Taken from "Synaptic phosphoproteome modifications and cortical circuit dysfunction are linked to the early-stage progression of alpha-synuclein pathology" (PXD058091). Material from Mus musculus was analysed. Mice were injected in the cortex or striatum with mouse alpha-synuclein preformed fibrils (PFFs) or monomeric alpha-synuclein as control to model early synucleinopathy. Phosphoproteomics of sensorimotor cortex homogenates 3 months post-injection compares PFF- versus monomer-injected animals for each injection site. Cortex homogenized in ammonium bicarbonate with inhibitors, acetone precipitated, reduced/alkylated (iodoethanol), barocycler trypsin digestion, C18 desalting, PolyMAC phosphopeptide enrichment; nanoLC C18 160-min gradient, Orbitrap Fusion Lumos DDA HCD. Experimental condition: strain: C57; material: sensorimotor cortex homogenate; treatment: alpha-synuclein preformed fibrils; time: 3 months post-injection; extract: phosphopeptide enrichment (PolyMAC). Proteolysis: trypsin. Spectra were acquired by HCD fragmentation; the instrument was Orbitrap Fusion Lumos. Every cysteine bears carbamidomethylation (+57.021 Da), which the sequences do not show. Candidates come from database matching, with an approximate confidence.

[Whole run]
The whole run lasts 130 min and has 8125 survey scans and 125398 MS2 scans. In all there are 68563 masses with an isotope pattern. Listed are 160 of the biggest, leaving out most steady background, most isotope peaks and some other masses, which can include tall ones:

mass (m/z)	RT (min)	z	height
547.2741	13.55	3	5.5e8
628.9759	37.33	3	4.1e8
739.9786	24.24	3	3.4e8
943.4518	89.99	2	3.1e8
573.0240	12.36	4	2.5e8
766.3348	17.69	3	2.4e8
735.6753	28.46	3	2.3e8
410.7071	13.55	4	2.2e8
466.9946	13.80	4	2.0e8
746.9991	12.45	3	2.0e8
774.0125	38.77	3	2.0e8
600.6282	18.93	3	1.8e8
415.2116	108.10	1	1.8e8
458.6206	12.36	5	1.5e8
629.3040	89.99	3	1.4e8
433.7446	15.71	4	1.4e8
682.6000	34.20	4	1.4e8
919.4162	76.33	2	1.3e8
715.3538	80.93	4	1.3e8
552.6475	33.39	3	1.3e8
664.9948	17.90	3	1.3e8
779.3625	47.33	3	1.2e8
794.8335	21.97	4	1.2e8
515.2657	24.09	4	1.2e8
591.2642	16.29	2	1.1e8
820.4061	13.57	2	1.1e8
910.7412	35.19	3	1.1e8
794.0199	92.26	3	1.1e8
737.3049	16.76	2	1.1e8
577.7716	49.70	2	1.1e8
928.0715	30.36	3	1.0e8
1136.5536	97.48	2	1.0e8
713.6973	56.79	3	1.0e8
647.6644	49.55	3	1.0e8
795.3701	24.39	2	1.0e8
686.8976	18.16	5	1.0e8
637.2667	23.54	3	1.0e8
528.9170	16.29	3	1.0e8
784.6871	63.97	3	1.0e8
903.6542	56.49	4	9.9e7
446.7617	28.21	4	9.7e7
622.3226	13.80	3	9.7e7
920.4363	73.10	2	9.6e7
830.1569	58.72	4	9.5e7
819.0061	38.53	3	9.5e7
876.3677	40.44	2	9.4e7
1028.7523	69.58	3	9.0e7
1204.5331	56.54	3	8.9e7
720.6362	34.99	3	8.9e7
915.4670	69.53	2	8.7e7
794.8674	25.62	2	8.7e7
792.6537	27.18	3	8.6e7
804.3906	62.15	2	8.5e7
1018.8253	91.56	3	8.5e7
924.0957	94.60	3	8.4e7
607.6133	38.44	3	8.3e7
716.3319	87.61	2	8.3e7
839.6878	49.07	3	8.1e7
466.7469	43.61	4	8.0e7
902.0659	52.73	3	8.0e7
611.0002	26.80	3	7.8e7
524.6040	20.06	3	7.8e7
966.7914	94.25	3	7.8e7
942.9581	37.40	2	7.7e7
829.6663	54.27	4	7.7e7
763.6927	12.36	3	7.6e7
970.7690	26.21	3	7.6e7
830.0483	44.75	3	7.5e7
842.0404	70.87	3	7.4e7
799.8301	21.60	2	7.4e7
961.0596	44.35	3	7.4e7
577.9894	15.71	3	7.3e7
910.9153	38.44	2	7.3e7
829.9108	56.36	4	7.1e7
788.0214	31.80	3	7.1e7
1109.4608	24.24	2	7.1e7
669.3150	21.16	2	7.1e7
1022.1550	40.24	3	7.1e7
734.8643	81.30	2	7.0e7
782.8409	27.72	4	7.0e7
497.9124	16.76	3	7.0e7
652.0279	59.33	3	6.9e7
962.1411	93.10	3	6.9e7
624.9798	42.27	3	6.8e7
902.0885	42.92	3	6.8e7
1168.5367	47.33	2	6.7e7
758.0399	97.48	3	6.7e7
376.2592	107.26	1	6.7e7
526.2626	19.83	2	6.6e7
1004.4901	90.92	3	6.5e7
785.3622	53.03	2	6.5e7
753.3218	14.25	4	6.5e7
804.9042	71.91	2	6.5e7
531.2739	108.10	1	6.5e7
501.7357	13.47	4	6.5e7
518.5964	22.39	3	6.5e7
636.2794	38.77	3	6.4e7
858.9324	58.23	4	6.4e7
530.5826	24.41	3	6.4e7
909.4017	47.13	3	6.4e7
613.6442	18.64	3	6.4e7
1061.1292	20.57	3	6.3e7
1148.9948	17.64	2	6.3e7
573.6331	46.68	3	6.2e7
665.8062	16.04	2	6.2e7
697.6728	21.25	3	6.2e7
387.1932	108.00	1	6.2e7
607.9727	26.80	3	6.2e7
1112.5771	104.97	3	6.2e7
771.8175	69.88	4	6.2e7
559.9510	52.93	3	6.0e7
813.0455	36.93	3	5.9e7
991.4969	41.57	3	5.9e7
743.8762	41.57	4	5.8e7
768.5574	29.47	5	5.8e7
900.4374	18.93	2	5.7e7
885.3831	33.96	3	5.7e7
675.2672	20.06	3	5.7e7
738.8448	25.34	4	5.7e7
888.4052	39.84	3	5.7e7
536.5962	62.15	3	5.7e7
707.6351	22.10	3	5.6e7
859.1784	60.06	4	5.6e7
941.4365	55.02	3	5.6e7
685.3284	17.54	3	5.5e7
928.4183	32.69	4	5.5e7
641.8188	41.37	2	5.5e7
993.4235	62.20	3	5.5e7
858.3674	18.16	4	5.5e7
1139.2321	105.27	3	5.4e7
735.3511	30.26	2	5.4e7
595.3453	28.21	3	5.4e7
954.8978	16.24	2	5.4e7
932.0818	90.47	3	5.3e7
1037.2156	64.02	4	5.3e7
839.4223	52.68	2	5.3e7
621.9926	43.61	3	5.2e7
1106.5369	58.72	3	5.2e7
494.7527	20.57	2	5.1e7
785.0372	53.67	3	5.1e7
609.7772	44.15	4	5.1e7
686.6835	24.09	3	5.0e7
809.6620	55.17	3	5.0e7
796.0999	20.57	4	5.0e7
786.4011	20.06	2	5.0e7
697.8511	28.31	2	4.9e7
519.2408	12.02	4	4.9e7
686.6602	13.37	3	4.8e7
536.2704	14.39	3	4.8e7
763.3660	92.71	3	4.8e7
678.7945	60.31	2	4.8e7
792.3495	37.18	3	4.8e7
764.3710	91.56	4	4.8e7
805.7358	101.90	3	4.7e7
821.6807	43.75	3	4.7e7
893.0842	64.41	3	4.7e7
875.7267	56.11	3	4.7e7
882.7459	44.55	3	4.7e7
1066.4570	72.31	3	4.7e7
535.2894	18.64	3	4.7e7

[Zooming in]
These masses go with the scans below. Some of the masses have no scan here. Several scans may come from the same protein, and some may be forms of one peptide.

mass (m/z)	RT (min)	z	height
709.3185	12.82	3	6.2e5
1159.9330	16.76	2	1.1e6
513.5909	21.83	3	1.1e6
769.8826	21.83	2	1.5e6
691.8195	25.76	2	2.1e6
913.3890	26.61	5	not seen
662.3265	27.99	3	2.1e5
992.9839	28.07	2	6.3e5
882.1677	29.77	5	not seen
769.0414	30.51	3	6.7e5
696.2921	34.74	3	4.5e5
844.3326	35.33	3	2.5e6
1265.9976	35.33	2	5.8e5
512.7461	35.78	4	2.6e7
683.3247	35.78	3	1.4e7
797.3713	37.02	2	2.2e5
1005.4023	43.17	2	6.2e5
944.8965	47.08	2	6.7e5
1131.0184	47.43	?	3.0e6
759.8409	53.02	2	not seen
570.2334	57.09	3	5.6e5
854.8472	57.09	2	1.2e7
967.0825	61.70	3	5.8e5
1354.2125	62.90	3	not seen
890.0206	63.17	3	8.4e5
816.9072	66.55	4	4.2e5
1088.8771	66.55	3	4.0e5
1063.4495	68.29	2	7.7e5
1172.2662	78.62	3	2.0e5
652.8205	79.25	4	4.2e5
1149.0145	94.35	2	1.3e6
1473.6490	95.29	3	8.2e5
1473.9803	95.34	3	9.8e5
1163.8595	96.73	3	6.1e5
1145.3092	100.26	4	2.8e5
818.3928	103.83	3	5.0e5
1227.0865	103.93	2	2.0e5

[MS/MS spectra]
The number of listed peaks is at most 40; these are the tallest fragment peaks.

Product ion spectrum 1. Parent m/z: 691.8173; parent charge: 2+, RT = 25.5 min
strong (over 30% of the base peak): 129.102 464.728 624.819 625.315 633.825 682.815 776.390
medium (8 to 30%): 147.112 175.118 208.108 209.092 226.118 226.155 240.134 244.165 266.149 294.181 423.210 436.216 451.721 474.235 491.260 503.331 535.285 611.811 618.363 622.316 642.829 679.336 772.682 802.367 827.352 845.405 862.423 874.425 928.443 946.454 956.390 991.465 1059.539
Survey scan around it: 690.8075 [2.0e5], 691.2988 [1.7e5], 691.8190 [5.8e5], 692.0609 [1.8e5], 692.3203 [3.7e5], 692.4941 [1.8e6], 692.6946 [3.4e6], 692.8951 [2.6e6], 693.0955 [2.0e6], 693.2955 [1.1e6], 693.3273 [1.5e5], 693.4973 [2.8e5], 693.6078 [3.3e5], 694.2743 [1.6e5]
Peak assignments: y8 (776.390); precursor-H2O^2+ (682.815); precursor-H3PO4^2+ (642.829); y7 (679.336); y9-H3PO4 (845.405); y4 (436.216); y9-H3PO4^2+ (423.210); b2-H2O (208.108); y1 (175.118); y5 (535.285); y6 (622.316); b2-NH3 (209.092); y10-H3PO4 (946.454); y11-H3PO4 (1059.539); b2 (226.118)
Proposed sequence: QPLTS[Phospho]PGSVSSSR
Probability: 0.99
Source protein: Dematin (Dmtn, Q9WV69)

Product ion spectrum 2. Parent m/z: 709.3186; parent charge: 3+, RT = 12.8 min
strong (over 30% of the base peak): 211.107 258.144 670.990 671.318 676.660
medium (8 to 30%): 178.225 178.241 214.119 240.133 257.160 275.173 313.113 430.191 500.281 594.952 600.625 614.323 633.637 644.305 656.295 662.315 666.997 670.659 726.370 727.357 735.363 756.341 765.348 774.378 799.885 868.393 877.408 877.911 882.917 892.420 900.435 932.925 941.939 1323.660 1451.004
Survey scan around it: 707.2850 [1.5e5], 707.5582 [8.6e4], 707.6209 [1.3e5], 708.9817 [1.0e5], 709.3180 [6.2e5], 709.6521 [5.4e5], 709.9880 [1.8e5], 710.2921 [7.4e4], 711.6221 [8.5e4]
Peak assignments: precursor-H3PO4^3+ (676.660); y12-H3PO4^2+ (671.318); y2-NH3 (258.144); b2-H2O (211.107); y4 (500.281); internal-VN (214.119); b7-H3PO4 (756.341); y6 (726.370); y16-H3PO4^2+ (900.435); y2-H2O (257.160); b16-H3PO4^2+ isotope (877.911); y14-H3PO4^2+ (799.885); y13-H3PO4^2+ (735.363); y2 (275.173); b4 (430.191); b16-H3PO4^2+ (877.408)
Proposed sequence: [Acetyl]-SVNSEKS[Phospho]SSSERPEPQQK
Probability: 0.30
Alternatives: [Acetyl]-SVNSEKSS[Phospho]SSERPEPQQK - 0.25; [Acetyl]-SVNSEKSSSS[Phospho]ERPEPQQK - 0.20; [Acetyl]-SVNSEKSSS[Phospho]SERPEPQQK - 0.15
Source protein: SRSF protein kinase 2 (Srpk2, O54781)

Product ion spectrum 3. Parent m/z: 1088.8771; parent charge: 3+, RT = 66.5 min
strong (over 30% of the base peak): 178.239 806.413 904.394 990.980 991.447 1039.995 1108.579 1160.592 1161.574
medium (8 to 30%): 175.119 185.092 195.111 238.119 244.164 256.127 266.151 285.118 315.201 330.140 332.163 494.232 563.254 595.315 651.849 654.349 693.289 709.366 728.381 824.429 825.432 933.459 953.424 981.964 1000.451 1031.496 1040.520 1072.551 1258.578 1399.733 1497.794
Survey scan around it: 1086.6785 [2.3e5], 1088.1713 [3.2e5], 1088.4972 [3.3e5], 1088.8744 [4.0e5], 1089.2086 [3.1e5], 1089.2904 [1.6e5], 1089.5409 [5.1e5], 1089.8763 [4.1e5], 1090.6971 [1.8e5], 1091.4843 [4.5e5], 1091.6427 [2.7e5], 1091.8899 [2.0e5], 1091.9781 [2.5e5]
Peak assignments: y8 (904.394); y8-H3PO4 (806.413); b10 (1108.579); y12-H3PO4 (1160.592); y20^2+ (981.964); y12 (1258.578); b13 (1399.733); b12^2+ (651.849); y7-H3PO4 (709.366); y6 (693.289); y6-H3PO4 (595.315); internal-PP (195.111); internal-SP (185.092); b3 (332.163); internal-PNGPQ (494.232); internal-PPA (266.151); internal-PAS-H2O (238.119); internal-PAS (256.127); y2 (244.164)
Proposed sequence: LMSLLTSPHQPPPPPPASASPSAVPNGPQS[Phospho]PK
Probability: 0.90
Source protein: Formin-binding protein 1 (Fnbp1, Q80TY0)

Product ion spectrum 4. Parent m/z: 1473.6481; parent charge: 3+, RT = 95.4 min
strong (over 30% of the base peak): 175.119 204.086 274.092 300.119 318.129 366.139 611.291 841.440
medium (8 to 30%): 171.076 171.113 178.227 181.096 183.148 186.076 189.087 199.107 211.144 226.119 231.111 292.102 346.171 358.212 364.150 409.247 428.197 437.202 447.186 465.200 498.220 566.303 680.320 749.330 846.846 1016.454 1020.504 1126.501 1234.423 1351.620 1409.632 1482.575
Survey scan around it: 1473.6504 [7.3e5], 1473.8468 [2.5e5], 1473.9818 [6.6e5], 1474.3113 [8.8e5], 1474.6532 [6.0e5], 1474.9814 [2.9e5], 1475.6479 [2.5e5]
Peak assignments: y5 (611.291); b3-H2O (300.119); b3 (318.129); y1 (175.119); internal-PL-CO (183.148); b2-H2O (171.076); b4 (465.200); internal-PL (211.144); internal-PT (199.107); b4-H2O (447.186); internal-PLF (358.212); internal-PTPL (409.247); internal-SEF (364.150); b2 (189.087); a4 (437.202); internal-PVAC (428.197); internal-PT-H2O (181.096); internal-VA (171.113); b9 (1020.504)
Proposed sequence: TSEFPTPLFSGPLEPVACGSVISEGS[Phospho]PLTEQEESS[Phospho]PSHDR as its M+1 isotope
Probability: 0.20
Alternatives: TSEFPTPLFS[Phospho]GPLEPVACGSVISEGSPLTEQEESS[Phospho]PSHDR as its M+1 isotope - 0.05; TSEFPTPLFSGPLEPVACGS[Phospho]VISEGSPLTEQEESS[Phospho]PSHDR as its M+1 isotope - 0.05; TSEFPTPLFSGPLEPVACGSVIS[Phospho]EGSPLTEQEESS[Phospho]PSHDR as its M+1 isotope - 0.05
Source protein: SRSF protein kinase 2 (Srpk2, O54781), if the peptide is right

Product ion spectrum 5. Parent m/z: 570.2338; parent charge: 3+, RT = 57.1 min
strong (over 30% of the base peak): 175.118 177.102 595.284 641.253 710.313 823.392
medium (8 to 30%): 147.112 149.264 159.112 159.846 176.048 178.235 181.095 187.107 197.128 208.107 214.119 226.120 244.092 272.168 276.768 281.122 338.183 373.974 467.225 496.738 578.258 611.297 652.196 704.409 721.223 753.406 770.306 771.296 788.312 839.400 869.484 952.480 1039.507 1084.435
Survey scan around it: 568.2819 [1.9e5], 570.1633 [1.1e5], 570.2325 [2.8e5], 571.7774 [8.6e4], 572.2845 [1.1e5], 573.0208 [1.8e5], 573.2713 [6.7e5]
Peak assignments: y5 (710.313); y6 (823.392); y4 (595.284); b7-H3PO4 (641.253); y1 (175.118); y2 (338.183); y4-NH3 (578.258); y3 (467.225); b8-H3PO4 (788.312); b7-H2O (721.223); b6 (652.196); internal-DQ (244.092)
Proposed sequence: GSES[Phospho]PNSFLDQEYR
Probability: 0.85
Alternatives: GS[Phospho]ESPNSFLDQEYR - 0.10
Source protein: Connector enhancer of kinase suppressor of ras 2 (Cnksr2, Q80YA9)

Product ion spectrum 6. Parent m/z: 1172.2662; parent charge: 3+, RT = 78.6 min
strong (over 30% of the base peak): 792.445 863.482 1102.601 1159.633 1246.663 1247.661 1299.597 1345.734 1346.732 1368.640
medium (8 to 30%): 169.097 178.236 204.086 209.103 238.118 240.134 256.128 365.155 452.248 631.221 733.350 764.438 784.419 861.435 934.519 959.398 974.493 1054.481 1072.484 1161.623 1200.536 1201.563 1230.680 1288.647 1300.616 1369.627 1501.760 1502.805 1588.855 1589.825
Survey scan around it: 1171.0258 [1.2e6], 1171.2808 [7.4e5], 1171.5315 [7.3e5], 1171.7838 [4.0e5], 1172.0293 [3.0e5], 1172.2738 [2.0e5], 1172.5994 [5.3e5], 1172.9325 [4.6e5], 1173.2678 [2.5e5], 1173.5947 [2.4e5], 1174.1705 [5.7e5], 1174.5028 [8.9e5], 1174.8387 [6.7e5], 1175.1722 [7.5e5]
Peak assignments: y13 isotope (1247.661); y13 (1246.663); y7 (792.445); y11 (1102.601); y14 isotope (1346.732); y12 (1159.633); y14 (1345.734); y8 (863.482); b14-H2O (1368.640); b13 (1299.597); b9 (959.398); y9 (934.519); b12 (1200.536); b14-H3PO4 (1288.647); b10-H3PO4 (974.493); b14-NH3 (1369.627); internal-PAS-H2O (238.118); y17 (1588.855); internal-PAA (240.134); b2 (209.103); b6 (631.221); b10 (1072.484); b10-H2O (1054.481); b4-H3PO4 (365.155); internal-PA (169.097); internal-PAS (256.128)
Proposed sequence: AHSS[Phospho]PASLQLGAVSPGTLTASGVVSGPAAAPAAQHLR
Probability: 0.70
Alternatives: AHS[Phospho]SPASLQLGAVSPGTLTASGVVSGPAAAPAAQHLR - 0.20
Source protein: Transcriptional coactivator YAP1 (Yap1, P46938)

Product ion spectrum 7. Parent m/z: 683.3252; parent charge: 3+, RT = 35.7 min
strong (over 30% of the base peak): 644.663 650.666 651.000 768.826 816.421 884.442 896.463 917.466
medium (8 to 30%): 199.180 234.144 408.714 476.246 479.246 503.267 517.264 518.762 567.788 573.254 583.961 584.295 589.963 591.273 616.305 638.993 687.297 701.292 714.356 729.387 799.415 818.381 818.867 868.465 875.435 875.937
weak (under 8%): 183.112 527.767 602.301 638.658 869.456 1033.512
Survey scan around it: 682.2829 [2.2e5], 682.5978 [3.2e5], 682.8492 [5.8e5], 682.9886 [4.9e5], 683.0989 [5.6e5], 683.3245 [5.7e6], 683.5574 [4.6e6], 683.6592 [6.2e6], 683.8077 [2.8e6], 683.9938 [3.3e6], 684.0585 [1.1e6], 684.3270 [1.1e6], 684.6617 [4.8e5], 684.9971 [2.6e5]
Peak assignments: precursor-H3PO4^3+ isotope (651.000); precursor-H3PO4^3+ (650.666); y8 (816.421); b8-H3PO4 (896.463); y9 (917.466); y16^2+ (884.442); y16^3+ (589.963); y16-H2O^2+ isotope (875.937); y6 (616.305); y5 (479.246); y16-H2O^2+ (875.435); b9-H3PO4^2+ (517.264); y8^2+ (408.714); y2 (234.144); internal-PDRTPF (714.356); b10-H3PO4^2+ (567.788); y7 (729.387); y10-H2O^2+ (518.762); b2-H3PO4 (183.112); b9-H3PO4 (1033.512); y10^2+ (527.767)
Proposed sequence: S[Phospho]LPDRTPFHTSLHSGTSK
Probability: 0.80
Alternatives: SLPDRT[Phospho]PFHTSLHSGTSK - 0.10
Source protein: Dematin (Dmtn, Q9WV69)

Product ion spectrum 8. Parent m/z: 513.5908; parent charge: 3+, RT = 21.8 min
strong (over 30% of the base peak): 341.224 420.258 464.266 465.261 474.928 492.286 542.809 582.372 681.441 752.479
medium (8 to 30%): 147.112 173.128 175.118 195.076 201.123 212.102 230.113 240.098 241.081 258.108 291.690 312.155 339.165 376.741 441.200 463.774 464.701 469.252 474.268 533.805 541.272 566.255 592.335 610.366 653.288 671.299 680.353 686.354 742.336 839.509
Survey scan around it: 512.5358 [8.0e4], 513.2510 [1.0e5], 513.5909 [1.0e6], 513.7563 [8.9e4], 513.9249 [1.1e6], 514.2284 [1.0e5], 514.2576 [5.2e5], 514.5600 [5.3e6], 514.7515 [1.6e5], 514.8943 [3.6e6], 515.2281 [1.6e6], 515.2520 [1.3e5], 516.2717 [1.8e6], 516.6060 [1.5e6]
Peak assignments: y11-H3PO4^2+ (542.809); y10-H3PO4^2+ (492.286); y6-H3PO4 (681.441); y5-H3PO4 (582.372); y8-H3PO4^2+ (420.258); y7-H3PO4 (752.479); y6-H3PO4^2+ (341.224); b7-H2O (671.299); b8-H2O (742.336); y5-H3PO4^2+ (291.690); y9-H3PO4^2+ (463.774); b2-NH3 (241.081); y10^2+ (541.272); b4-NH3 (441.200); b2 (258.108); y8^2+ (469.252); b2-H2O (240.098); y12-H3PO4^2+ (592.335); internal-VT (201.123); internal-VT-CO (173.128); a2 (230.113); y5 (680.353); y8-H3PO4 (839.509); b3-H2O (339.165); y7-H3PO4^2+ (376.741); y1 (147.112)
Proposed sequence: QEVTGSSAVS[Phospho]PIRK
Probability: 0.99
Source protein: Connector enhancer of kinase suppressor of ras 2 (Cnksr2, Q80YA9)

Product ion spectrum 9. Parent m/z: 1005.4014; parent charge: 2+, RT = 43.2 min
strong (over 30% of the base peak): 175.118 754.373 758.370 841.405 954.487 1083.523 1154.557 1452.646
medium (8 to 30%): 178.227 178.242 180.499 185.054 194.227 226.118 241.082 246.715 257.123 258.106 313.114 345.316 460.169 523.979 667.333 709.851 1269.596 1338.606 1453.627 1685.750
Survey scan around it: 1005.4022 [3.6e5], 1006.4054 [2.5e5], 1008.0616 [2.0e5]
Peak assignments: y7 (841.405); y8 (954.487); y6 (754.373); y9 (1083.523); y1 (175.118); y13-H3PO4 (1452.646); y10 (1154.557); b3-H2O (313.114); y11 (1269.596); y12-H3PO4 (1338.606); b4 (460.169); internal-QE (258.106); y5 (667.333); b2-H2O (185.054)
Proposed sequence: DSQENS[Phospho]DAELSSSEYIR
Probability: 0.95
Source protein: Chromosome alignment-maintaining phosphoprotein 1 (Champ1, Q8K327)

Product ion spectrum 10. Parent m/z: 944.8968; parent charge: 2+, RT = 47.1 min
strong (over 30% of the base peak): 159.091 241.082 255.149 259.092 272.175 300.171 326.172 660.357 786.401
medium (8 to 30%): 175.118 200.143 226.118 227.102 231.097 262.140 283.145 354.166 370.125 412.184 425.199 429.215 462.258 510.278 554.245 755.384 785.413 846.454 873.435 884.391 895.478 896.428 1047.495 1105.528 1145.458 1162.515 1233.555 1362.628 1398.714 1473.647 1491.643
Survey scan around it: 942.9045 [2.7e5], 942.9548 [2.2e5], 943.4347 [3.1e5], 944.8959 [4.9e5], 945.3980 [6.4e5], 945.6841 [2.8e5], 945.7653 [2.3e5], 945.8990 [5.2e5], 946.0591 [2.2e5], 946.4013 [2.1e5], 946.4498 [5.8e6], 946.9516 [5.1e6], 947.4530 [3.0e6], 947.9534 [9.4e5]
Peak assignments: a2 (272.175); y6 (660.357); b2 (300.171); imm. W (159.091); internal-EE-H2O (241.082); internal-EE (259.092); y8-H3PO4 (786.401); y13-H3PO4 (1233.555); y11-H3PO4 (1047.495); y15-H3PO4 (1491.643); b3 (429.215); y4 (462.258); y12-H3PO4 (1162.515); y8 (884.391); y2 (262.140); y9-H3PO4 (873.435); y11 (1145.458); internal-EE-CO (231.097)
Proposed sequence: WLEEADSSSGS[Phospho]PTSIDK
Probability: 0.95
Source protein: POU domain, class 3, transcription factor 2 (Pou3f2, P31360)

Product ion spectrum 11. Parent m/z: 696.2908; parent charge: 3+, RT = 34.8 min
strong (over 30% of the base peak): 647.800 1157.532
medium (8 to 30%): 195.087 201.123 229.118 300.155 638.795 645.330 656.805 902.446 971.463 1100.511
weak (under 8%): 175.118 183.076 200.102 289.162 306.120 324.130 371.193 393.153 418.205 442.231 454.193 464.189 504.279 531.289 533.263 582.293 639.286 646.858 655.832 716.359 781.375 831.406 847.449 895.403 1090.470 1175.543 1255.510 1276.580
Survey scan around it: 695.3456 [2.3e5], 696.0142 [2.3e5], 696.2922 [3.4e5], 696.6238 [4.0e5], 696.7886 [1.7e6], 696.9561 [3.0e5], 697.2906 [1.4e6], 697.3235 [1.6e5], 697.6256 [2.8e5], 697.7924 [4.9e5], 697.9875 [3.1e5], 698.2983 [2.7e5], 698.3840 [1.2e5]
Peak assignments: y12-H3PO4^2+ (638.795); y1 (175.118); y6 (716.359); y4 (504.279); b2 (200.102); y10-H3PO4 (1090.470); y17-H3PO4^2+ (895.403); b2-NH3 (183.076); y12-H3PO4 (1276.580)
Proposed sequence: AQSSAMHSVSSMS[Phospho]PDTEVR
Probability: 0.75
Alternatives: AQSSAMHSVSS[Phospho]MSPDTEVR - 0.10; AQSSAMHSVS[Phospho]SMSPDTEVR - 0.05
Source protein: Tyrosine-protein phosphatase non-receptor type 1 (Ptpn1, P35821)

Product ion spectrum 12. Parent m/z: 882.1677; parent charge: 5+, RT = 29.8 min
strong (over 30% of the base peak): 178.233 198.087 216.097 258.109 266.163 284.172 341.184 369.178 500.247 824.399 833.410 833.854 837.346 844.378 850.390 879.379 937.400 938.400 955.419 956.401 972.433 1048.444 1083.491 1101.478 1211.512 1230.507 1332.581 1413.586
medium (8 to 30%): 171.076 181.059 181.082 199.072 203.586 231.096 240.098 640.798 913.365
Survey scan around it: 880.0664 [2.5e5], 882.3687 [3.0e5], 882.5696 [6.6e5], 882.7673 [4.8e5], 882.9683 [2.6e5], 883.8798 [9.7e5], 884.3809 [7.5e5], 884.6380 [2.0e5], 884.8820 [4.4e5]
Peak assignments: y7 (844.378); y2 (284.172); y9 (1101.478); y8-NH3 (955.419); b25^2+ (1413.586); y8 (972.433); y4 (500.247); b2 (216.097); y10 (1230.507); b2-H2O (198.087); b4-NH3 (369.178); y2-H2O (266.163); b2-NH3 (199.072)
Proposed sequence: QSGLYDGQTHQTVTNCAQDRES[Phospho]PDGSYTEEQSQESEHK
Probability: 0.35
Alternatives: QSGLYDGQTHQTVTNCAQDRESPDGS[Phospho]YTEEQSQESEHK - 0.05; QSGLYDGQTHQT[Phospho]VTNCAQDRESPDGSYTEEQSQESEHK - 0.05
Source protein: Formin-binding protein 1 (Fnbp1, Q80TY0), if the peptide is right

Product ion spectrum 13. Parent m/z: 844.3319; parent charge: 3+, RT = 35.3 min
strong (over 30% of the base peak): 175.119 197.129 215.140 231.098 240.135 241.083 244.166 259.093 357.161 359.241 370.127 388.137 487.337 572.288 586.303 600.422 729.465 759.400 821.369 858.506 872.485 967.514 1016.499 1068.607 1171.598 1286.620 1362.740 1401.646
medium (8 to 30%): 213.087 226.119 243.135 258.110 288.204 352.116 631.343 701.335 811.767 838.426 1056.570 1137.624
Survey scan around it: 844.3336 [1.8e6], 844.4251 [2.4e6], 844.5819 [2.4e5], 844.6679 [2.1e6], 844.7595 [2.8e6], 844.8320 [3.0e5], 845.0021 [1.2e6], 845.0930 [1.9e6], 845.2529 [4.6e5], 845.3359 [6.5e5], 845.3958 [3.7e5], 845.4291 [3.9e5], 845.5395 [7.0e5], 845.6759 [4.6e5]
Peak assignments: y3 (359.241); y4 (487.337); y7 (858.506); y10-H3PO4 (1171.598); y1 (175.119); y5 (600.422); y6 (729.465); internal-EEE-H2O (370.127); y11-H3PO4 (1286.620); y10-H3PO4^2+ (586.303); y12-H3PO4 (1401.646); internal-EEE (388.137); b3 (258.110); y12-H3PO4^2+ (701.335); y9-H3PO4 (1056.570); y2 (288.204)
Proposed sequence: GAEEEEEEEDDDS[Phospho]EEEIKAIR
Probability: 0.99
Source protein: Dematin (Dmtn, Q9WV69)

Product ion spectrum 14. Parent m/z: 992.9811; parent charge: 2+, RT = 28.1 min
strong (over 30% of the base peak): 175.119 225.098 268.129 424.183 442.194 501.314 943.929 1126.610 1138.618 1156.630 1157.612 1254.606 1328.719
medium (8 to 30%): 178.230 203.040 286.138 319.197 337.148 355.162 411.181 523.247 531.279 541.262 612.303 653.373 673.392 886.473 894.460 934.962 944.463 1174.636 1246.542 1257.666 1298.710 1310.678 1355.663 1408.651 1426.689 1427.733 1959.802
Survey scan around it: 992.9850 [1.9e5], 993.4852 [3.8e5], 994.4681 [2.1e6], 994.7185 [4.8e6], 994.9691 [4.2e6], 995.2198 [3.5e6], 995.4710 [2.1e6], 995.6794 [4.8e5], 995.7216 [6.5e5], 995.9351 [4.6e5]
Peak assignments: y4 (501.314); y11-H3PO4 (1156.630); y11 (1254.606); b5-H2O (442.194); y13-H3PO4 (1328.719); y1 (175.119); b3-H2O (268.129); b4-H2O (355.162); b3 (286.138); y13 (1426.689); b6-H2O (541.262); y12 (1355.663); b7-H2O (612.303)
Proposed sequence: SPTSSVATPSSTIST[Phospho]PTKR
Probability: 0.60
Alternatives: SPTSSVATPSSTIS[Phospho]TPTKR - 0.15; SPTSSVATPSST[Phospho]ISTPTKR - 0.05
Source protein: Connector enhancer of kinase suppressor of ras 2 (Cnksr2, Q80YA9)

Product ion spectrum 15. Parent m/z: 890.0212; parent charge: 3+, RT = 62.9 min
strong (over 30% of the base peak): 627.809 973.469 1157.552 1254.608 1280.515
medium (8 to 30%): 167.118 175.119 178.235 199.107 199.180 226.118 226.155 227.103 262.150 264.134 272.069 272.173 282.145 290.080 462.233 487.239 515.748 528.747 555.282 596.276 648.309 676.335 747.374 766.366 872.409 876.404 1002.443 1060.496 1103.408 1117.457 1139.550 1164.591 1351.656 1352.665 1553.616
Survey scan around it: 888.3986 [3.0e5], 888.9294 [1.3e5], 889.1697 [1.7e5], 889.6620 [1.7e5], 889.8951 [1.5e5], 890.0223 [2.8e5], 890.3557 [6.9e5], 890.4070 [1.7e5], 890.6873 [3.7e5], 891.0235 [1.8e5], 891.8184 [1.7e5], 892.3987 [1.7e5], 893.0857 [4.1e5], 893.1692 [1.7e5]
Peak assignments: y10 (1157.552); y8 (973.469); y11^2+ (627.809); y11 (1254.608); y9 (1060.496); y5 (648.309); y12^2+ (676.335); y2 (262.150); y8^2+ (487.239); y6 (747.374); internal-PE (227.103); y12 isotope (1352.665); y1 (175.119); y12 (1351.656); y4 (462.233); y10-H2O (1139.550); b2-H2O (272.069); internal-PPS (282.145); internal-PK (226.155); internal-PPS-H2O (264.134); b2 (290.080); internal-PE-CO (199.107)
Proposed sequence: ECS[Phospho]LS[Phospho]PKSTS[Phospho]PPPSPEVWAESR
Probability: 0.30
Alternatives: ECSLS[Phospho]PKS[Phospho]TS[Phospho]PPPSPEVWAESR - 0.25; ECS[Phospho]LS[Phospho]PKS[Phospho]TSPPPSPEVWAESR - 0.15; ECSLS[Phospho]PKST[Phospho]S[Phospho]PPPSPEVWAESR - 0.10
Source protein: Dematin (Dmtn, Q9WV69), if the peptide is right

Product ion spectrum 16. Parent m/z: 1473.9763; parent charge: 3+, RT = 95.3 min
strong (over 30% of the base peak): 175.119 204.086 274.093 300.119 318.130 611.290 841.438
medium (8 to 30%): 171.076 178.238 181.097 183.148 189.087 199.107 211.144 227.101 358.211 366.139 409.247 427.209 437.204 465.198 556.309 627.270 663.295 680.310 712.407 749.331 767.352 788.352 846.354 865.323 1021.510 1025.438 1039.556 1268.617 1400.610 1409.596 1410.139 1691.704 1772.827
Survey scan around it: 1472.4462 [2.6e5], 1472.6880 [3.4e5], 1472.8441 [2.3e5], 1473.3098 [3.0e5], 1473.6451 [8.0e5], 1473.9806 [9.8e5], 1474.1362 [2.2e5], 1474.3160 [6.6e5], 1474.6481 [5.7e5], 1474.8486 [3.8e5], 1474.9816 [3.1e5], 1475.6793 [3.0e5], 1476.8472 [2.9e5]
Peak assignments: y5 (611.290); b3-H2O (300.119); b3 (318.130); y1 (175.119); y14^2+ (846.354); b4 (465.198); internal-PL-CO (183.148); y7-H3PO4 (767.352); internal-PT (199.107); b2-H2O (171.076); internal-PL (211.144); b2 (189.087); y3 (427.209); a4 (437.204); internal-PLF (358.211); y26-NH3^2+ (1409.596); internal-PTPL (409.247); internal-PT-H2O (181.097); y6-H3PO4 (680.310); b6 (663.295); y7 (865.323); internal-EP (227.101); y14 (1691.704); y9-H3PO4 (1025.438)
Proposed sequence: TSEFPTPLFS[Phospho]GPLEPVACGSVISEGSPLTEQEESS[Phospho]PSHDR as its M+2 isotope
Probability: 0.30
Alternatives: TSEFPTPLFSGPLEPVACGSVISEGS[Phospho]PLTEQEESS[Phospho]PSHDR as its M+2 isotope - 0.20; TSEFPT[Phospho]PLFSGPLEPVACGSVISEGSPLTEQEESS[Phospho]PSHDR as its M+2 isotope - 0.15; TSEFPTPLFSGPLEPVACGS[Phospho]VISEGSPLTEQEESS[Phospho]PSHDR as its M+2 isotope - 0.10
Source protein: SRSF protein kinase 2 (Srpk2, O54781), if the peptide is right

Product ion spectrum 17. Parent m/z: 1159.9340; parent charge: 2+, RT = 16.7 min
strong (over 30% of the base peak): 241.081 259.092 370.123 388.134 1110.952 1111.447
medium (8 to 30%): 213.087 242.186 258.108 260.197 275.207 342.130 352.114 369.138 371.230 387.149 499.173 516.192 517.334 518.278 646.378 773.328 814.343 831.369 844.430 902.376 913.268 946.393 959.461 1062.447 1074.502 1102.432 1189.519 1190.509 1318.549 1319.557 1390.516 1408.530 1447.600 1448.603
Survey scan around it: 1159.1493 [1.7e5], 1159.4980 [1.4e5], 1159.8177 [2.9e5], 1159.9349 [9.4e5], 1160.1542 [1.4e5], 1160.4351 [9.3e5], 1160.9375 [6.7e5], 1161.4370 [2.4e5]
Peak assignments: none
Proposed sequence: no peptide assigned

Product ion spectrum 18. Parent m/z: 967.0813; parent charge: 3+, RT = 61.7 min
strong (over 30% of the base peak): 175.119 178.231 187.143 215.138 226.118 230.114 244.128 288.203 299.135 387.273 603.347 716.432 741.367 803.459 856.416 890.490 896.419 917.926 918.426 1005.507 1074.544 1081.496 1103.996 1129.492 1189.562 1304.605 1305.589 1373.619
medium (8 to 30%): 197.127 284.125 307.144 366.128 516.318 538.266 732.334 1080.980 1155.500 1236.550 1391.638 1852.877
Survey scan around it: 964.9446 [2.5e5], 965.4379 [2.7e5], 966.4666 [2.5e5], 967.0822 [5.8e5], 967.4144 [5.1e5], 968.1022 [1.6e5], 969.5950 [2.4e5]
Peak assignments: y8 (890.490); y5 (603.347); y1 (175.119); y11-H3PO4 (1189.562); a2 (187.143); y7 (803.459); y21-H3PO4^2+ (1129.492); y6 (716.432); y10-H3PO4 (1074.544); internal-DK (244.128); y12-H3PO4 (1304.605); y9 (1005.507); b2 (215.138); b7-H3PO4 (741.367); y2 (288.203); y3 (387.273); b2-H2O (197.127); y13-H3PO4 (1391.638); y10-NH3 (1155.500); y4 (516.318)
Proposed sequence: LTSNQS[Phospho]QGSALDKSDDS[Phospho]DSSLSEVLR
Probability: 0.50
Alternatives: LTSNQSQGS[Phospho]ALDKSDDS[Phospho]DSSLSEVLR - 0.45
Source protein: Kinesin-like protein KIF21B (Kif21b, Q9QXL1)

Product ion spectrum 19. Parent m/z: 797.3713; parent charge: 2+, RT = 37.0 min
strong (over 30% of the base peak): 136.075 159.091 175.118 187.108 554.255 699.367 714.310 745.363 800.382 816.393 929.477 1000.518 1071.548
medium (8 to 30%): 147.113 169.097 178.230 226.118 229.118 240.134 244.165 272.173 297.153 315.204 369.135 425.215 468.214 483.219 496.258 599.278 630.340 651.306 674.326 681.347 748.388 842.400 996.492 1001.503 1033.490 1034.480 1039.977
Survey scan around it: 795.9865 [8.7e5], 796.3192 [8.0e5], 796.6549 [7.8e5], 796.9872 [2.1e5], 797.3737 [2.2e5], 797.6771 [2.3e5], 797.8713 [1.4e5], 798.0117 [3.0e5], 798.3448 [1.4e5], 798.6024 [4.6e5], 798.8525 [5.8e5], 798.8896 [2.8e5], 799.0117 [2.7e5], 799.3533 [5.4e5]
Peak assignments: y10 (816.393); y9 (745.363); y13 (1071.548); y12 (1000.518); y1 (175.118); y11 (929.477); y8 (674.326); b3-H3PO4 (226.118); b13 (1034.480); y7-H2O (599.278); precursor-H3PO4^2+ (748.388); b7-H3PO4 (496.258); b6-H3PO4 (425.215); b4-H3PO4 (297.153)
Proposed sequence: VGS[Phospho]AGAAALAAGGAGGAER
Probability: 0.99
Source protein: Cytoplasmic dynein 2 intermediate chain 2 (Dync2i2, Q5U4F6)

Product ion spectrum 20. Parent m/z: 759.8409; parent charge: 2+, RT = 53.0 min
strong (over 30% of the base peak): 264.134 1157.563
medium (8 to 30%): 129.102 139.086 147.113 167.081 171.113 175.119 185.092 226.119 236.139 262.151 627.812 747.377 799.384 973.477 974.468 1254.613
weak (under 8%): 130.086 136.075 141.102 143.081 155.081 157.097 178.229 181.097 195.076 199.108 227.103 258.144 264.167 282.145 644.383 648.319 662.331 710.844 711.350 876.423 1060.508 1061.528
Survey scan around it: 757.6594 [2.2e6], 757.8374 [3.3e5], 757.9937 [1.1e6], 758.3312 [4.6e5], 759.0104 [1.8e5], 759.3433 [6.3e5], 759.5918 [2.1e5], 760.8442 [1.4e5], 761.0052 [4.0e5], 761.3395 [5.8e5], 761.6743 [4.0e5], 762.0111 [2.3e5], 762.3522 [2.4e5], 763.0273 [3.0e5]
Peak assignments: b3-H3PO4 (264.134); y10 (1157.563); y11 (1254.613); y8 (973.477); b2-H3PO4 (167.081); internal-PS (185.092); y11^2+ (627.812); y1 (175.119); y2 (262.151); y6 (747.377); internal-PE-CO (199.108); internal-PS-CO (157.097); internal-PPS (282.145); precursor-H3PO4^2+ isotope (711.350); y9 (1060.508); precursor-H3PO4^2+ (710.844); y7 (876.423); y5 (648.319); internal-PE (227.103)
Proposed sequence: S[Phospho]PPPSPEVWAESR
Probability: 0.99
Source protein: Dematin (Dmtn, Q9WV69)

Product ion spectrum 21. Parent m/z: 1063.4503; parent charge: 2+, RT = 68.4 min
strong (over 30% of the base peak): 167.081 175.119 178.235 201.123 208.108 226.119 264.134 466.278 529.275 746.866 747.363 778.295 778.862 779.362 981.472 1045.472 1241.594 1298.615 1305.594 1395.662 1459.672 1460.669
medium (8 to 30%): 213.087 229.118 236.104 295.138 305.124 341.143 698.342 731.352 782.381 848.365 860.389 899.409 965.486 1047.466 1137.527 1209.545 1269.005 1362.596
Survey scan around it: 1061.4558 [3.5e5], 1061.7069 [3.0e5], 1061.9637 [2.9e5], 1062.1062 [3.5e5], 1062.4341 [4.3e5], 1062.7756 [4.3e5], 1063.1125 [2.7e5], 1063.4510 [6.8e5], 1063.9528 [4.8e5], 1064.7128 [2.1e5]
Peak assignments: y12-CH4SO (1395.662); y13-CH4SO^2+ isotope (747.363); y12 isotope (1460.669); y13^2+ isotope (779.362); y10-CH4SO (1241.594); y13-CH4SO^2+ (746.866); a2 (201.123); y13^2+ (778.862); y1 (175.119); y12 (1459.672); y8-CH4SO (981.472); y11-CH4SO (1298.615); y10 (1305.594); y8 (1045.472); y11 (1362.596); b2 (229.118); y6 (860.389); y5 (731.352)
Proposed sequence: DLSSS[Phospho]PPGPYGQEM[Oxidation]YVFR
Probability: 0.65
Alternatives: DLSS[Phospho]SPPGPYGQEM[Oxidation]YVFR - 0.20; DLS[Phospho]SSPPGPYGQEM[Oxidation]YVFR - 0.15
Source protein: 5'-AMP-activated protein kinase subunit beta-2 (Prkab2, Q6PAM0)

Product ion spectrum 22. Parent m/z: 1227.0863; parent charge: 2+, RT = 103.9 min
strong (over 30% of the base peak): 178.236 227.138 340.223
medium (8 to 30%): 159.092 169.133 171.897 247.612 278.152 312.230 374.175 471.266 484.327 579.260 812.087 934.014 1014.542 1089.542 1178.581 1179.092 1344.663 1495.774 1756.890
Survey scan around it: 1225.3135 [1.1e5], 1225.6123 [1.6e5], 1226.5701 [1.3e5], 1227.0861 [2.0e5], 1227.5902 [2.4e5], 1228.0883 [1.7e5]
Peak assignments: b3 (340.223); b2 (227.138); y9 (1089.542); b4 (471.266); y4 (579.260); a3 (312.230); y2 (278.152); internal-IME (374.175); imm. W (159.092)
Proposed sequence: [Acetyl]-ALIMEPVSKWS[Phospho]PSQVVDWMK
Probability: 0.85
Source protein: Connector enhancer of kinase suppressor of ras 2 (Cnksr2, Q80YA9)

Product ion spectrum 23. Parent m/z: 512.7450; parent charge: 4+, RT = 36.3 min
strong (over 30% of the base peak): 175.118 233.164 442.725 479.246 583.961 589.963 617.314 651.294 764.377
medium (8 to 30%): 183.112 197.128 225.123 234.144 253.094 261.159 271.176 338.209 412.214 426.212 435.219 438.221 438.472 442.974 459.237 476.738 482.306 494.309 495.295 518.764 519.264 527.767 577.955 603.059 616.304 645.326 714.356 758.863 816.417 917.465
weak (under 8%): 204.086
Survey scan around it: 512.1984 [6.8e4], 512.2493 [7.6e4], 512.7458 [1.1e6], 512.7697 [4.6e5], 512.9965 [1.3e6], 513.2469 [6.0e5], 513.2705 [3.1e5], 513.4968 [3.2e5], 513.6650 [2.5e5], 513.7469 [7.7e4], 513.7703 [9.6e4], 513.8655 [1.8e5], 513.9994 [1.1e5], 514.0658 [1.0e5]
Peak assignments: y5 (479.246); y9 (917.465); y8 (816.417); y6 (616.304); y2 (234.144); y9^2+ (459.237); y10^2+ (527.767); b2-H2O (183.112); y10-H2O^2+ (518.764)
Proposed sequence: SLPDRT[Phospho]PFHTSLHSGTSK
Probability: 0.50
Alternatives: S[Phospho]LPDRTPFHTSLHSGTSK - 0.40
Source protein: Dematin (Dmtn, Q9WV69)

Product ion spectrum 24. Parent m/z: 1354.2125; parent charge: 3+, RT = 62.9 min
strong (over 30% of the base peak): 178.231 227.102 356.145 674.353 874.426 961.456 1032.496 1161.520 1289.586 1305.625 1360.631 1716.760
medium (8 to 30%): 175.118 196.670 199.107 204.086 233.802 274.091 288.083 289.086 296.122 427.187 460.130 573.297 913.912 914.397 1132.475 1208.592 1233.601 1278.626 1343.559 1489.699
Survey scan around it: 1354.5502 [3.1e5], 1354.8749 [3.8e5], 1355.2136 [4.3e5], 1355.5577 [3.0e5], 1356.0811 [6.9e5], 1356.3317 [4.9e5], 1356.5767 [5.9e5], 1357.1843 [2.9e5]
Peak assignments: y12 (1289.586); y8 (961.456); y13 (1360.631); y9 (1032.496); internal-PEE (356.145); internal-PE (227.102); y7 (874.426); y10 (1161.520); y5 (674.353); y14 (1489.699); y1 (175.118); internal-PE-CO (199.107); y17-NH3^2+ (913.912); b2 (289.086); internal-DGD (288.083)
Proposed sequence: [Acetyl]-MDGDGDPESVSHPEEAS[Phospho]PEEQPEEAGAEASAEEEQLR
Probability: 0.60
Alternatives: [Acetyl]-MDGDGDPESVS[Phospho]HPEEASPEEQPEEAGAEASAEEEQLR - 0.15; [Acetyl]-MDGDGDPES[Phospho]VSHPEEASPEEQPEEAGAEASAEEEQLR - 0.15
Source protein: F-box only protein 2 (Fbxo2, Q80UW2)

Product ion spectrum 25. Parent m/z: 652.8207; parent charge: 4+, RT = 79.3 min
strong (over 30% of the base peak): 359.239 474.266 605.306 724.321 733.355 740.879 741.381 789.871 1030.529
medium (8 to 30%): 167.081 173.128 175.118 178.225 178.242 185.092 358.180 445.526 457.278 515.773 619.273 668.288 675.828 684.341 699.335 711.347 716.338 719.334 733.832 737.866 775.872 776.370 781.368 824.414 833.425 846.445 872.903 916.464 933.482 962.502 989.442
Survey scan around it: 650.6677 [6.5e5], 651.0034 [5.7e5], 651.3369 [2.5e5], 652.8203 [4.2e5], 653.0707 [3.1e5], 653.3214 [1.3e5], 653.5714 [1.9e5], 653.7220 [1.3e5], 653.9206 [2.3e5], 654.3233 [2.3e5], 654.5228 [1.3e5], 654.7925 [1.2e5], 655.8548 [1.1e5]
Peak assignments: y6 (733.355); y5 (605.306); b14^2+ (789.871); b14-H3PO4^2+ isotope (741.381); y4 (474.266); b14-H3PO4^2+ (740.879); y3 (359.239); b13-H2O^2+ (724.321); y9 (1030.529); y6-NH3 (716.338); b16-H2O^2+ (872.903); y1 (175.118); b13-H3PO4^2+ (684.341); y8 (933.482); internal-PS (185.092); internal-PS-H2O (167.081); y9^2+ (515.773); b7-H3PO4 (699.335); b14-NH3^2+ (781.368); y6-H2O^2+ (358.180); y7 (846.445); y8-NH3 (916.464)
Proposed sequence: KGDKSNS[Phospho]PAHYSLLPSLQMDALR
Probability: 0.65
Alternatives: KGDKS[Phospho]NSPAHYSLLPSLQMDALR - 0.15; KGDKSNSPAHYS[Phospho]LLPSLQMDALR - 0.05
Source protein: Connector enhancer of kinase suppressor of ras 2 (Cnksr2, Q80YA9)

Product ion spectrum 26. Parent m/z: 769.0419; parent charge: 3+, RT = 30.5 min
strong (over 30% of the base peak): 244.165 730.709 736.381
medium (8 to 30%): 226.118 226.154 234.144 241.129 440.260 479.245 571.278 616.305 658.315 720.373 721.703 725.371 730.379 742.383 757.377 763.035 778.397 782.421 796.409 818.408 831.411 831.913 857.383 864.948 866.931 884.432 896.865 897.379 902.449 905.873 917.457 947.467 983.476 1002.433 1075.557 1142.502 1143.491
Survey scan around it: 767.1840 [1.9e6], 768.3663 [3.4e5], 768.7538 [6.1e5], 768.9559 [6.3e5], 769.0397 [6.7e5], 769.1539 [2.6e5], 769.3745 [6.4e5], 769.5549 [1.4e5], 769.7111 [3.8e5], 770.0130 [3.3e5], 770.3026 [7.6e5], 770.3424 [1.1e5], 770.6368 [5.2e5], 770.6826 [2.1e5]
Peak assignments: precursor-H3PO4^3+ (736.381); y5 (479.245); b4-H3PO4 (440.260); b14-H3PO4^2+ (796.409); y6 (616.305); precursor-H2O^3+ (763.035); b2-NH3 (241.129); y16^2+ (884.432); b15-H3PO4^2+ (864.948); y2 (234.144); y14^2+ (778.397); y9 (917.457)
Proposed sequence: TRS[Phospho]LPDRTPFHTSLHSGTSK
Probability: 0.65
Alternatives: T[Phospho]RSLPDRTPFHTSLHSGTSK - 0.20
Source protein: Dematin (Dmtn, Q9WV69)

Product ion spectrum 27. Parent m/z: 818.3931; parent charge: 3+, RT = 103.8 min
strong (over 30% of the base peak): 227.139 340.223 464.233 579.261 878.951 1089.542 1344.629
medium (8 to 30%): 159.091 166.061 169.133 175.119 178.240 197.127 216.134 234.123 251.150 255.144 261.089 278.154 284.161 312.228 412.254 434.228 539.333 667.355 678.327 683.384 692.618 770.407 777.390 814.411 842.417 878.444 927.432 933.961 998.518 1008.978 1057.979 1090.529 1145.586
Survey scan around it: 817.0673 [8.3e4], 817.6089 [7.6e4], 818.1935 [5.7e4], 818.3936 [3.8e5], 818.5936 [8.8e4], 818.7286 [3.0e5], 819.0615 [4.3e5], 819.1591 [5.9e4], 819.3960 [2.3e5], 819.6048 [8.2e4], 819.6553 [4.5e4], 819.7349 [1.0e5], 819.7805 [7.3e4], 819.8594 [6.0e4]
The same neutral mass as scan 22, at another charge and at about the same time. The peaks in common include that scan's b2, b3, y2, y4 and y9.
Peak assignments: b2 (227.139); b3 (340.223); y15-H3PO4^2+ isotope (878.951); y3 (464.233); y4 (579.261); y9 (1089.542); y11-H3PO4 (1344.629); y15-H3PO4^2+ (878.444); internal-SK (216.134); internal-PVSK (412.254); y15^2+ (927.432); a3 (312.228); y6 (777.390); imm. W (159.091); internal-PVS (284.161); y5 (678.327); internal-PV-CO (169.133); internal-PV (197.127); internal-ME (261.089); y2 (278.154)
Proposed sequence: [Acetyl]-ALIMEPVSKWS[Phospho]PSQVVDWMK
Probability: 0.95
Source protein: Connector enhancer of kinase suppressor of ras 2 (Cnksr2, Q80YA9)

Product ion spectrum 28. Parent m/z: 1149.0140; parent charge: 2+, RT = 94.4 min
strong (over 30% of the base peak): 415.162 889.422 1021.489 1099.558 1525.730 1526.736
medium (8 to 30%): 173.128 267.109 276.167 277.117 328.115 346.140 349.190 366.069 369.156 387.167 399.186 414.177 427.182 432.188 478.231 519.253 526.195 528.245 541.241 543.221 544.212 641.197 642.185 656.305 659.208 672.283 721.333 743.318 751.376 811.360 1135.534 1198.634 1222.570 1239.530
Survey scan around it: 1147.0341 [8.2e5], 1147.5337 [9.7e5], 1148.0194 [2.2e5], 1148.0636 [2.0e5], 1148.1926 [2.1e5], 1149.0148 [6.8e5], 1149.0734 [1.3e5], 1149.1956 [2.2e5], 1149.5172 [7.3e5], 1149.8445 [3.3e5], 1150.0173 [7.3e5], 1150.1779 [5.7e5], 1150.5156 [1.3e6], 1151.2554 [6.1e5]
Peak assignments: y8 (889.422); y14 isotope (1526.736); y14 (1525.730); y10 (1099.558); internal-PDD (328.115); b5-H2O (641.197); y6 (721.333); internal-PDDV (427.182); y11 (1198.634); b5-NH3 (642.185); b5 (659.208); y4 (478.231); internal-PAGWE (541.241); b3-NH3 (366.069); internal-PAGWEM (672.283); y3 (349.190); b4-H3PO4 (432.188); internal-FE (277.117)
Proposed sequence: QSS[Phospho]FEIPDDVPLPAGWEMAK
Probability: 0.50
Alternatives: QS[Phospho]SFEIPDDVPLPAGWEMAK - 0.40
Source protein: Transcriptional coactivator YAP1 (Yap1, P46938)

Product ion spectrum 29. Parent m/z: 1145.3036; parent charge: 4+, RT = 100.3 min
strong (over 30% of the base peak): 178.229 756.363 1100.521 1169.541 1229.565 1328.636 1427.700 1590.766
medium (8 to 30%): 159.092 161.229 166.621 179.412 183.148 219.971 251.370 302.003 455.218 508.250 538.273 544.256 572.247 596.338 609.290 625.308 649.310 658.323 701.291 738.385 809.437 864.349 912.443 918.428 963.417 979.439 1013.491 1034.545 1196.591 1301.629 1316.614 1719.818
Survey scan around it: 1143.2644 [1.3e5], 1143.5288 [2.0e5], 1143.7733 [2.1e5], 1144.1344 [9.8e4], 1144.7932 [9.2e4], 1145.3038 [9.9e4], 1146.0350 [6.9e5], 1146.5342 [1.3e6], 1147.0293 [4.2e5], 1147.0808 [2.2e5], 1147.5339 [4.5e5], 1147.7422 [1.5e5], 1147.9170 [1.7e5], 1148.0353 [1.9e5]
Peak assignments: y11 (1169.541); y4 (538.273); y12 (1316.614); y7 (809.437); y5 (625.308); b7 (979.439); imm. W (159.092); y6 (738.385); b22-H2O^2+ (1301.629)
Proposed sequence: RS[Phospho]WQDLIETPLTSSGLHYLQTLPLEDSVFSDSAAISPEHR as its M+2 isotope
Probability: 0.40
Alternatives: RS[Phospho]WQDLIETPLTSSGLHYLQ[Deamidated]TLPLEDSVFSDSAAISPEHR as its M+1 isotope - 0.10
Source protein: Connector enhancer of kinase suppressor of ras 2 (Cnksr2, Q80YA9), if the peptide is right

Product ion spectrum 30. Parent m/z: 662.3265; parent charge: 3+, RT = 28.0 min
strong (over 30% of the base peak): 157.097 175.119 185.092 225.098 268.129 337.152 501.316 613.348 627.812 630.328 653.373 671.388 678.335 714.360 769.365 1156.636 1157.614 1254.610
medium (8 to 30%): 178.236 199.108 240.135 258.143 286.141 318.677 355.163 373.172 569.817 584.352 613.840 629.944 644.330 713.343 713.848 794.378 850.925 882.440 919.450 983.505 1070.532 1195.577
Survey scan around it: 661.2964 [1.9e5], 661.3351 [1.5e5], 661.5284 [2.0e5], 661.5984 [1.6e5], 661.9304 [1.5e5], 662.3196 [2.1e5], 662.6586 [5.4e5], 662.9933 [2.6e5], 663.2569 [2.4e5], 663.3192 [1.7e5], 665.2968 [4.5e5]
Peak assignments: y4 (501.316); y11^2+ (627.812); a2 (157.097); y11 (1254.610); b2 (185.092); y1 (175.119); y6 (769.365); y11-H3PO4 (1156.636); y12^2+ (678.335); y6-H3PO4 (671.388); b3-H2O (268.129); b4-H2O (355.163); y5-H3PO4 (584.352); b4 (373.172); y13^2+ (713.848); b3 (286.141); internal-PT (199.108); b8-H2O (713.343); a3 (258.143); y8 (983.505); y7 (882.440); y9 (1070.532)
Proposed sequence: SPTSSVATPSSTIST[Phospho]PTKR
Probability: 0.98
Source protein: Connector enhancer of kinase suppressor of ras 2 (Cnksr2, Q80YA9)

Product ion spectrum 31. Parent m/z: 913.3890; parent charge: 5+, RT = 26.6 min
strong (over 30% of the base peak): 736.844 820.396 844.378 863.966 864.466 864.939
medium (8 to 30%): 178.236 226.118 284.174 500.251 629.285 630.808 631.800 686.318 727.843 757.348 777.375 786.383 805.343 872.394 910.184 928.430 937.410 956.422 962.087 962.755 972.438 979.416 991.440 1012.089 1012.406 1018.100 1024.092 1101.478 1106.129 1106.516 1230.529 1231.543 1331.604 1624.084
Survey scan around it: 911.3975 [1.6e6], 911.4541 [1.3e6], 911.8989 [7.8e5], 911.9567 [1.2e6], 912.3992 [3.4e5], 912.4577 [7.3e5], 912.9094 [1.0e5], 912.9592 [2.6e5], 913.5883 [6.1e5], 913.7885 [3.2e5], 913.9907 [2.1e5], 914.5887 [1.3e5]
Peak assignments: y7 (844.378); b7 (820.396); b13^2+ (736.844); y9 (1101.478); b12^2+ (686.318); y8 (972.438); y5 (629.285); b10 (1106.516); b14-H2O^2+ (777.375); y4 (500.251); y10 (1230.529); b14^2+ (786.383); b24^3+ (937.410); y2 (284.174); y6 (757.348); b13-H2O^2+ (727.843)
Proposed sequence: RQSGLYDGQTHQTVTNCAQDRES[Phospho]PDGSYTEEQSQESEHK
Probability: 0.60
Alternatives: RQSGLYDGQTHQTVTNCAQDRESPDGS[Phospho]YTEEQSQESEHK - 0.15; RQSGLYDGQTHQTVT[Phospho]NCAQDRESPDGSYTEEQSQESEHK - 0.05; RQSGLYDGQTHQTVTNCAQDRESPDGSYT[Phospho]EEQSQESEHK - 0.05
Source protein: Formin-binding protein 1 (Fnbp1, Q80TY0)

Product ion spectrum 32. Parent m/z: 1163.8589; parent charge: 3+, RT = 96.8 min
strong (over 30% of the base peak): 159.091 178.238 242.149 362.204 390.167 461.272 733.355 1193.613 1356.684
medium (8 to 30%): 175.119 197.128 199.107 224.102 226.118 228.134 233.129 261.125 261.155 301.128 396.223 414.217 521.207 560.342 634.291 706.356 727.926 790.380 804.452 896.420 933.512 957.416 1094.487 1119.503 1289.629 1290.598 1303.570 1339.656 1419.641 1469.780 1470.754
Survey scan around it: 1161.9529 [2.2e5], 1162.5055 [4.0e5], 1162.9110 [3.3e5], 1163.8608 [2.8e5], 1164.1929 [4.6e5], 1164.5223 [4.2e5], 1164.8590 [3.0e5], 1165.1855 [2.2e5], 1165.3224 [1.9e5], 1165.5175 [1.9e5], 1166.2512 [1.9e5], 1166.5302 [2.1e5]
Peak assignments: y10 (1193.613); y11 (1356.684); internal-PYEMLV (733.355); y3 (362.204); y4 (461.272); internal-PYE (390.167); b2 (242.149); internal-PYEML (634.291); internal-PGLQ (396.223); internal-PYEM (521.207); y5 (560.342); y12 (1469.780); y8 (933.512); y7 (804.452); b13-H3PO4 (1303.570); y11-NH3 (1339.656); y2 (261.155)
Proposed sequence: LQSTEFS[Phospho]PSGSEAGS[Phospho]PGLQIYPYEMLVVTNK
Probability: 0.40
Alternatives: LQS[Phospho]TEFSPSGSEAGS[Phospho]PGLQIYPYEMLVVTNK - 0.10; LQS[Phospho]TEFS[Phospho]PSGSEAGSPGLQIYPYEMLVVTNK - 0.05; LQST[Phospho]EFSPSGSEAGS[Phospho]PGLQIYPYEMLVVTNK - 0.05
Source protein: a variant or close relative of Dematin (Dmtn, Q9WV69), if the peptide is right

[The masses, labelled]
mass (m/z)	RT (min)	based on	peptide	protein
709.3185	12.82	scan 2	[Acetyl]-SVNSEKS[Phospho]SSSERPEPQQK (site uncertain)	Srpk2
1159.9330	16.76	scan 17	unassigned	-
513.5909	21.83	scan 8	QEVTGSSAVS[Phospho]PIRK	Cnksr2
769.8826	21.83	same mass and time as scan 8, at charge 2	QEVTGSSAVS[Phospho]PIRK	Cnksr2
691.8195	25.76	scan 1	QPLTS[Phospho]PGSVSSSR	Dmtn
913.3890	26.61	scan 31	RQSGLYDGQTHQTVTNCAQDRES[Phospho]PDGSYTEEQSQESEHK (site uncertain)	Fnbp1
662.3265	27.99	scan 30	SPTSSVATPSSTIST[Phospho]PTKR	Cnksr2
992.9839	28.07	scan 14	SPTSSVATPSSTIST[Phospho]PTKR (site uncertain)	Cnksr2
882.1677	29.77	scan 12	QSGLYDGQTHQTVTNCAQDRES[Phospho]PDGSYTEEQSQESEHK (only a guess)	Fnbp1, if the peptide is right
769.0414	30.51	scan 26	TRS[Phospho]LPDRTPFHTSLHSGTSK (site uncertain)	Dmtn
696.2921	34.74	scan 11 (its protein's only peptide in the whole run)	AQSSAMHSVSSMS[Phospho]PDTEVR (site uncertain)	Ptpn1 (rests on one peptide)
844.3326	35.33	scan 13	GAEEEEEEEDDDS[Phospho]EEEIKAIR	Dmtn
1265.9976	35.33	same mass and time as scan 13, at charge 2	GAEEEEEEEDDDS[Phospho]EEEIKAIR	Dmtn
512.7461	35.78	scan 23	SLPDRT[Phospho]PFHTSLHSGTSK (site uncertain)	Dmtn
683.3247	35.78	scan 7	S[Phospho]LPDRTPFHTSLHSGTSK (site uncertain)	Dmtn
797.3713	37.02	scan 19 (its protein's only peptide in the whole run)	VGS[Phospho]AGAAALAAGGAGGAER	Dync2i2 (rests on one peptide)
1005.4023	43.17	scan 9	DSQENS[Phospho]DAELSSSEYIR	Champ1
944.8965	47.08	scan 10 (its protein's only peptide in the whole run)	WLEEADSSSGS[Phospho]PTSIDK	Pou3f2 (rests on one peptide)
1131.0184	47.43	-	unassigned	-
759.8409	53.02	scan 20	S[Phospho]PPPSPEVWAESR	Dmtn
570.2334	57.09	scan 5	GSES[Phospho]PNSFLDQEYR (site uncertain)	Cnksr2
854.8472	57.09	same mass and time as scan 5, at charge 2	GSES[Phospho]PNSFLDQEYR (site uncertain)	Cnksr2
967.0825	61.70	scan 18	LTSNQS[Phospho]QGSALDKSDDS[Phospho]DSSLSEVLR (site uncertain)	Kif21b
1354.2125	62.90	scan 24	[Acetyl]-MDGDGDPESVSHPEEAS[Phospho]PEEQPEEAGAEASAEEEQLR (site uncertain)	Fbxo2
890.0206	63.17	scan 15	ECS[Phospho]LS[Phospho]PKSTS[Phospho]PPPSPEVWAESR (only a guess)	Dmtn, if the peptide is right
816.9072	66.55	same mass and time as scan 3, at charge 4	LMSLLTSPHQPPPPPPASASPSAVPNGPQS[Phospho]PK	Fnbp1
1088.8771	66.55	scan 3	LMSLLTSPHQPPPPPPASASPSAVPNGPQS[Phospho]PK	Fnbp1
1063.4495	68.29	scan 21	DLSSS[Phospho]PPGPYGQEM[Oxidation]YVFR (site uncertain)	Prkab2
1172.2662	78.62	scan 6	AHSS[Phospho]PASLQLGAVSPGTLTASGVVSGPAAAPAAQHLR (site uncertain)	Yap1
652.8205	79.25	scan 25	KGDKSNS[Phospho]PAHYSLLPSLQMDALR (site uncertain)	Cnksr2
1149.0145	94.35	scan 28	QSS[Phospho]FEIPDDVPLPAGWEMAK (site uncertain)	Yap1
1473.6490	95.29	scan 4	TSEFPTPLFSGPLEPVACGSVISEGS[Phospho]PLTEQEESS[Phospho]PSHDR as its M+1 isotope (only a guess)	Srpk2, if the peptide is right
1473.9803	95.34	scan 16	TSEFPTPLFS[Phospho]GPLEPVACGSVISEGSPLTEQEESS[Phospho]PSHDR as its M+2 isotope (only a guess)	Srpk2, if the peptide is right
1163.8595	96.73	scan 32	LQSTEFS[Phospho]PSGSEAGS[Phospho]PGLQIYPYEMLVVTNK (only a guess)	a variant or close relative of Dmtn, if the peptide is right
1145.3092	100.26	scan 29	RS[Phospho]WQDLIETPLTSSGLHYLQTLPLEDSVFSDSAAISPEHR as its M+2 isotope (only a guess)	Cnksr2, if the peptide is right
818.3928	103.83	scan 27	[Acetyl]-ALIMEPVSKWS[Phospho]PSQVVDWMK	Cnksr2
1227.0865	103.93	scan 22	[Acetyl]-ALIMEPVSKWS[Phospho]PSQVVDWMK	Cnksr2

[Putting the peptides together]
- Scans 1, 7, 13, 20, 23 and 26: 5 peptides of Dematin (Dmtn, Q9WV69). These scans cover residues 7-19, 92-104, 214-234 and 267-286 of its 405 residues. Scans 15 and 32 may belong here too.
- Scans 3 and 31: 2 peptides of Formin-binding protein 1 (Fnbp1, Q80TY0). These scans cover residues 329-360 and 494-532 of its 616 residues. Scan 12 may belong here too.
- Scans 5, 8, 14, 22, 25, 27 and 30: 5 peptides of Connector enhancer of kinase suppressor of ras 2 (Cnksr2, Q80YA9). These scans cover residues 2-21, 325-343, 387-400, 499-521 and 747-760 of its 1032 residues. Scan 29 may belong here too.
- Scans 6 and 28: 2 peptides of Transcriptional coactivator YAP1 (Yap1, P46938). These scans cover residues 110-166 of its 488 residues.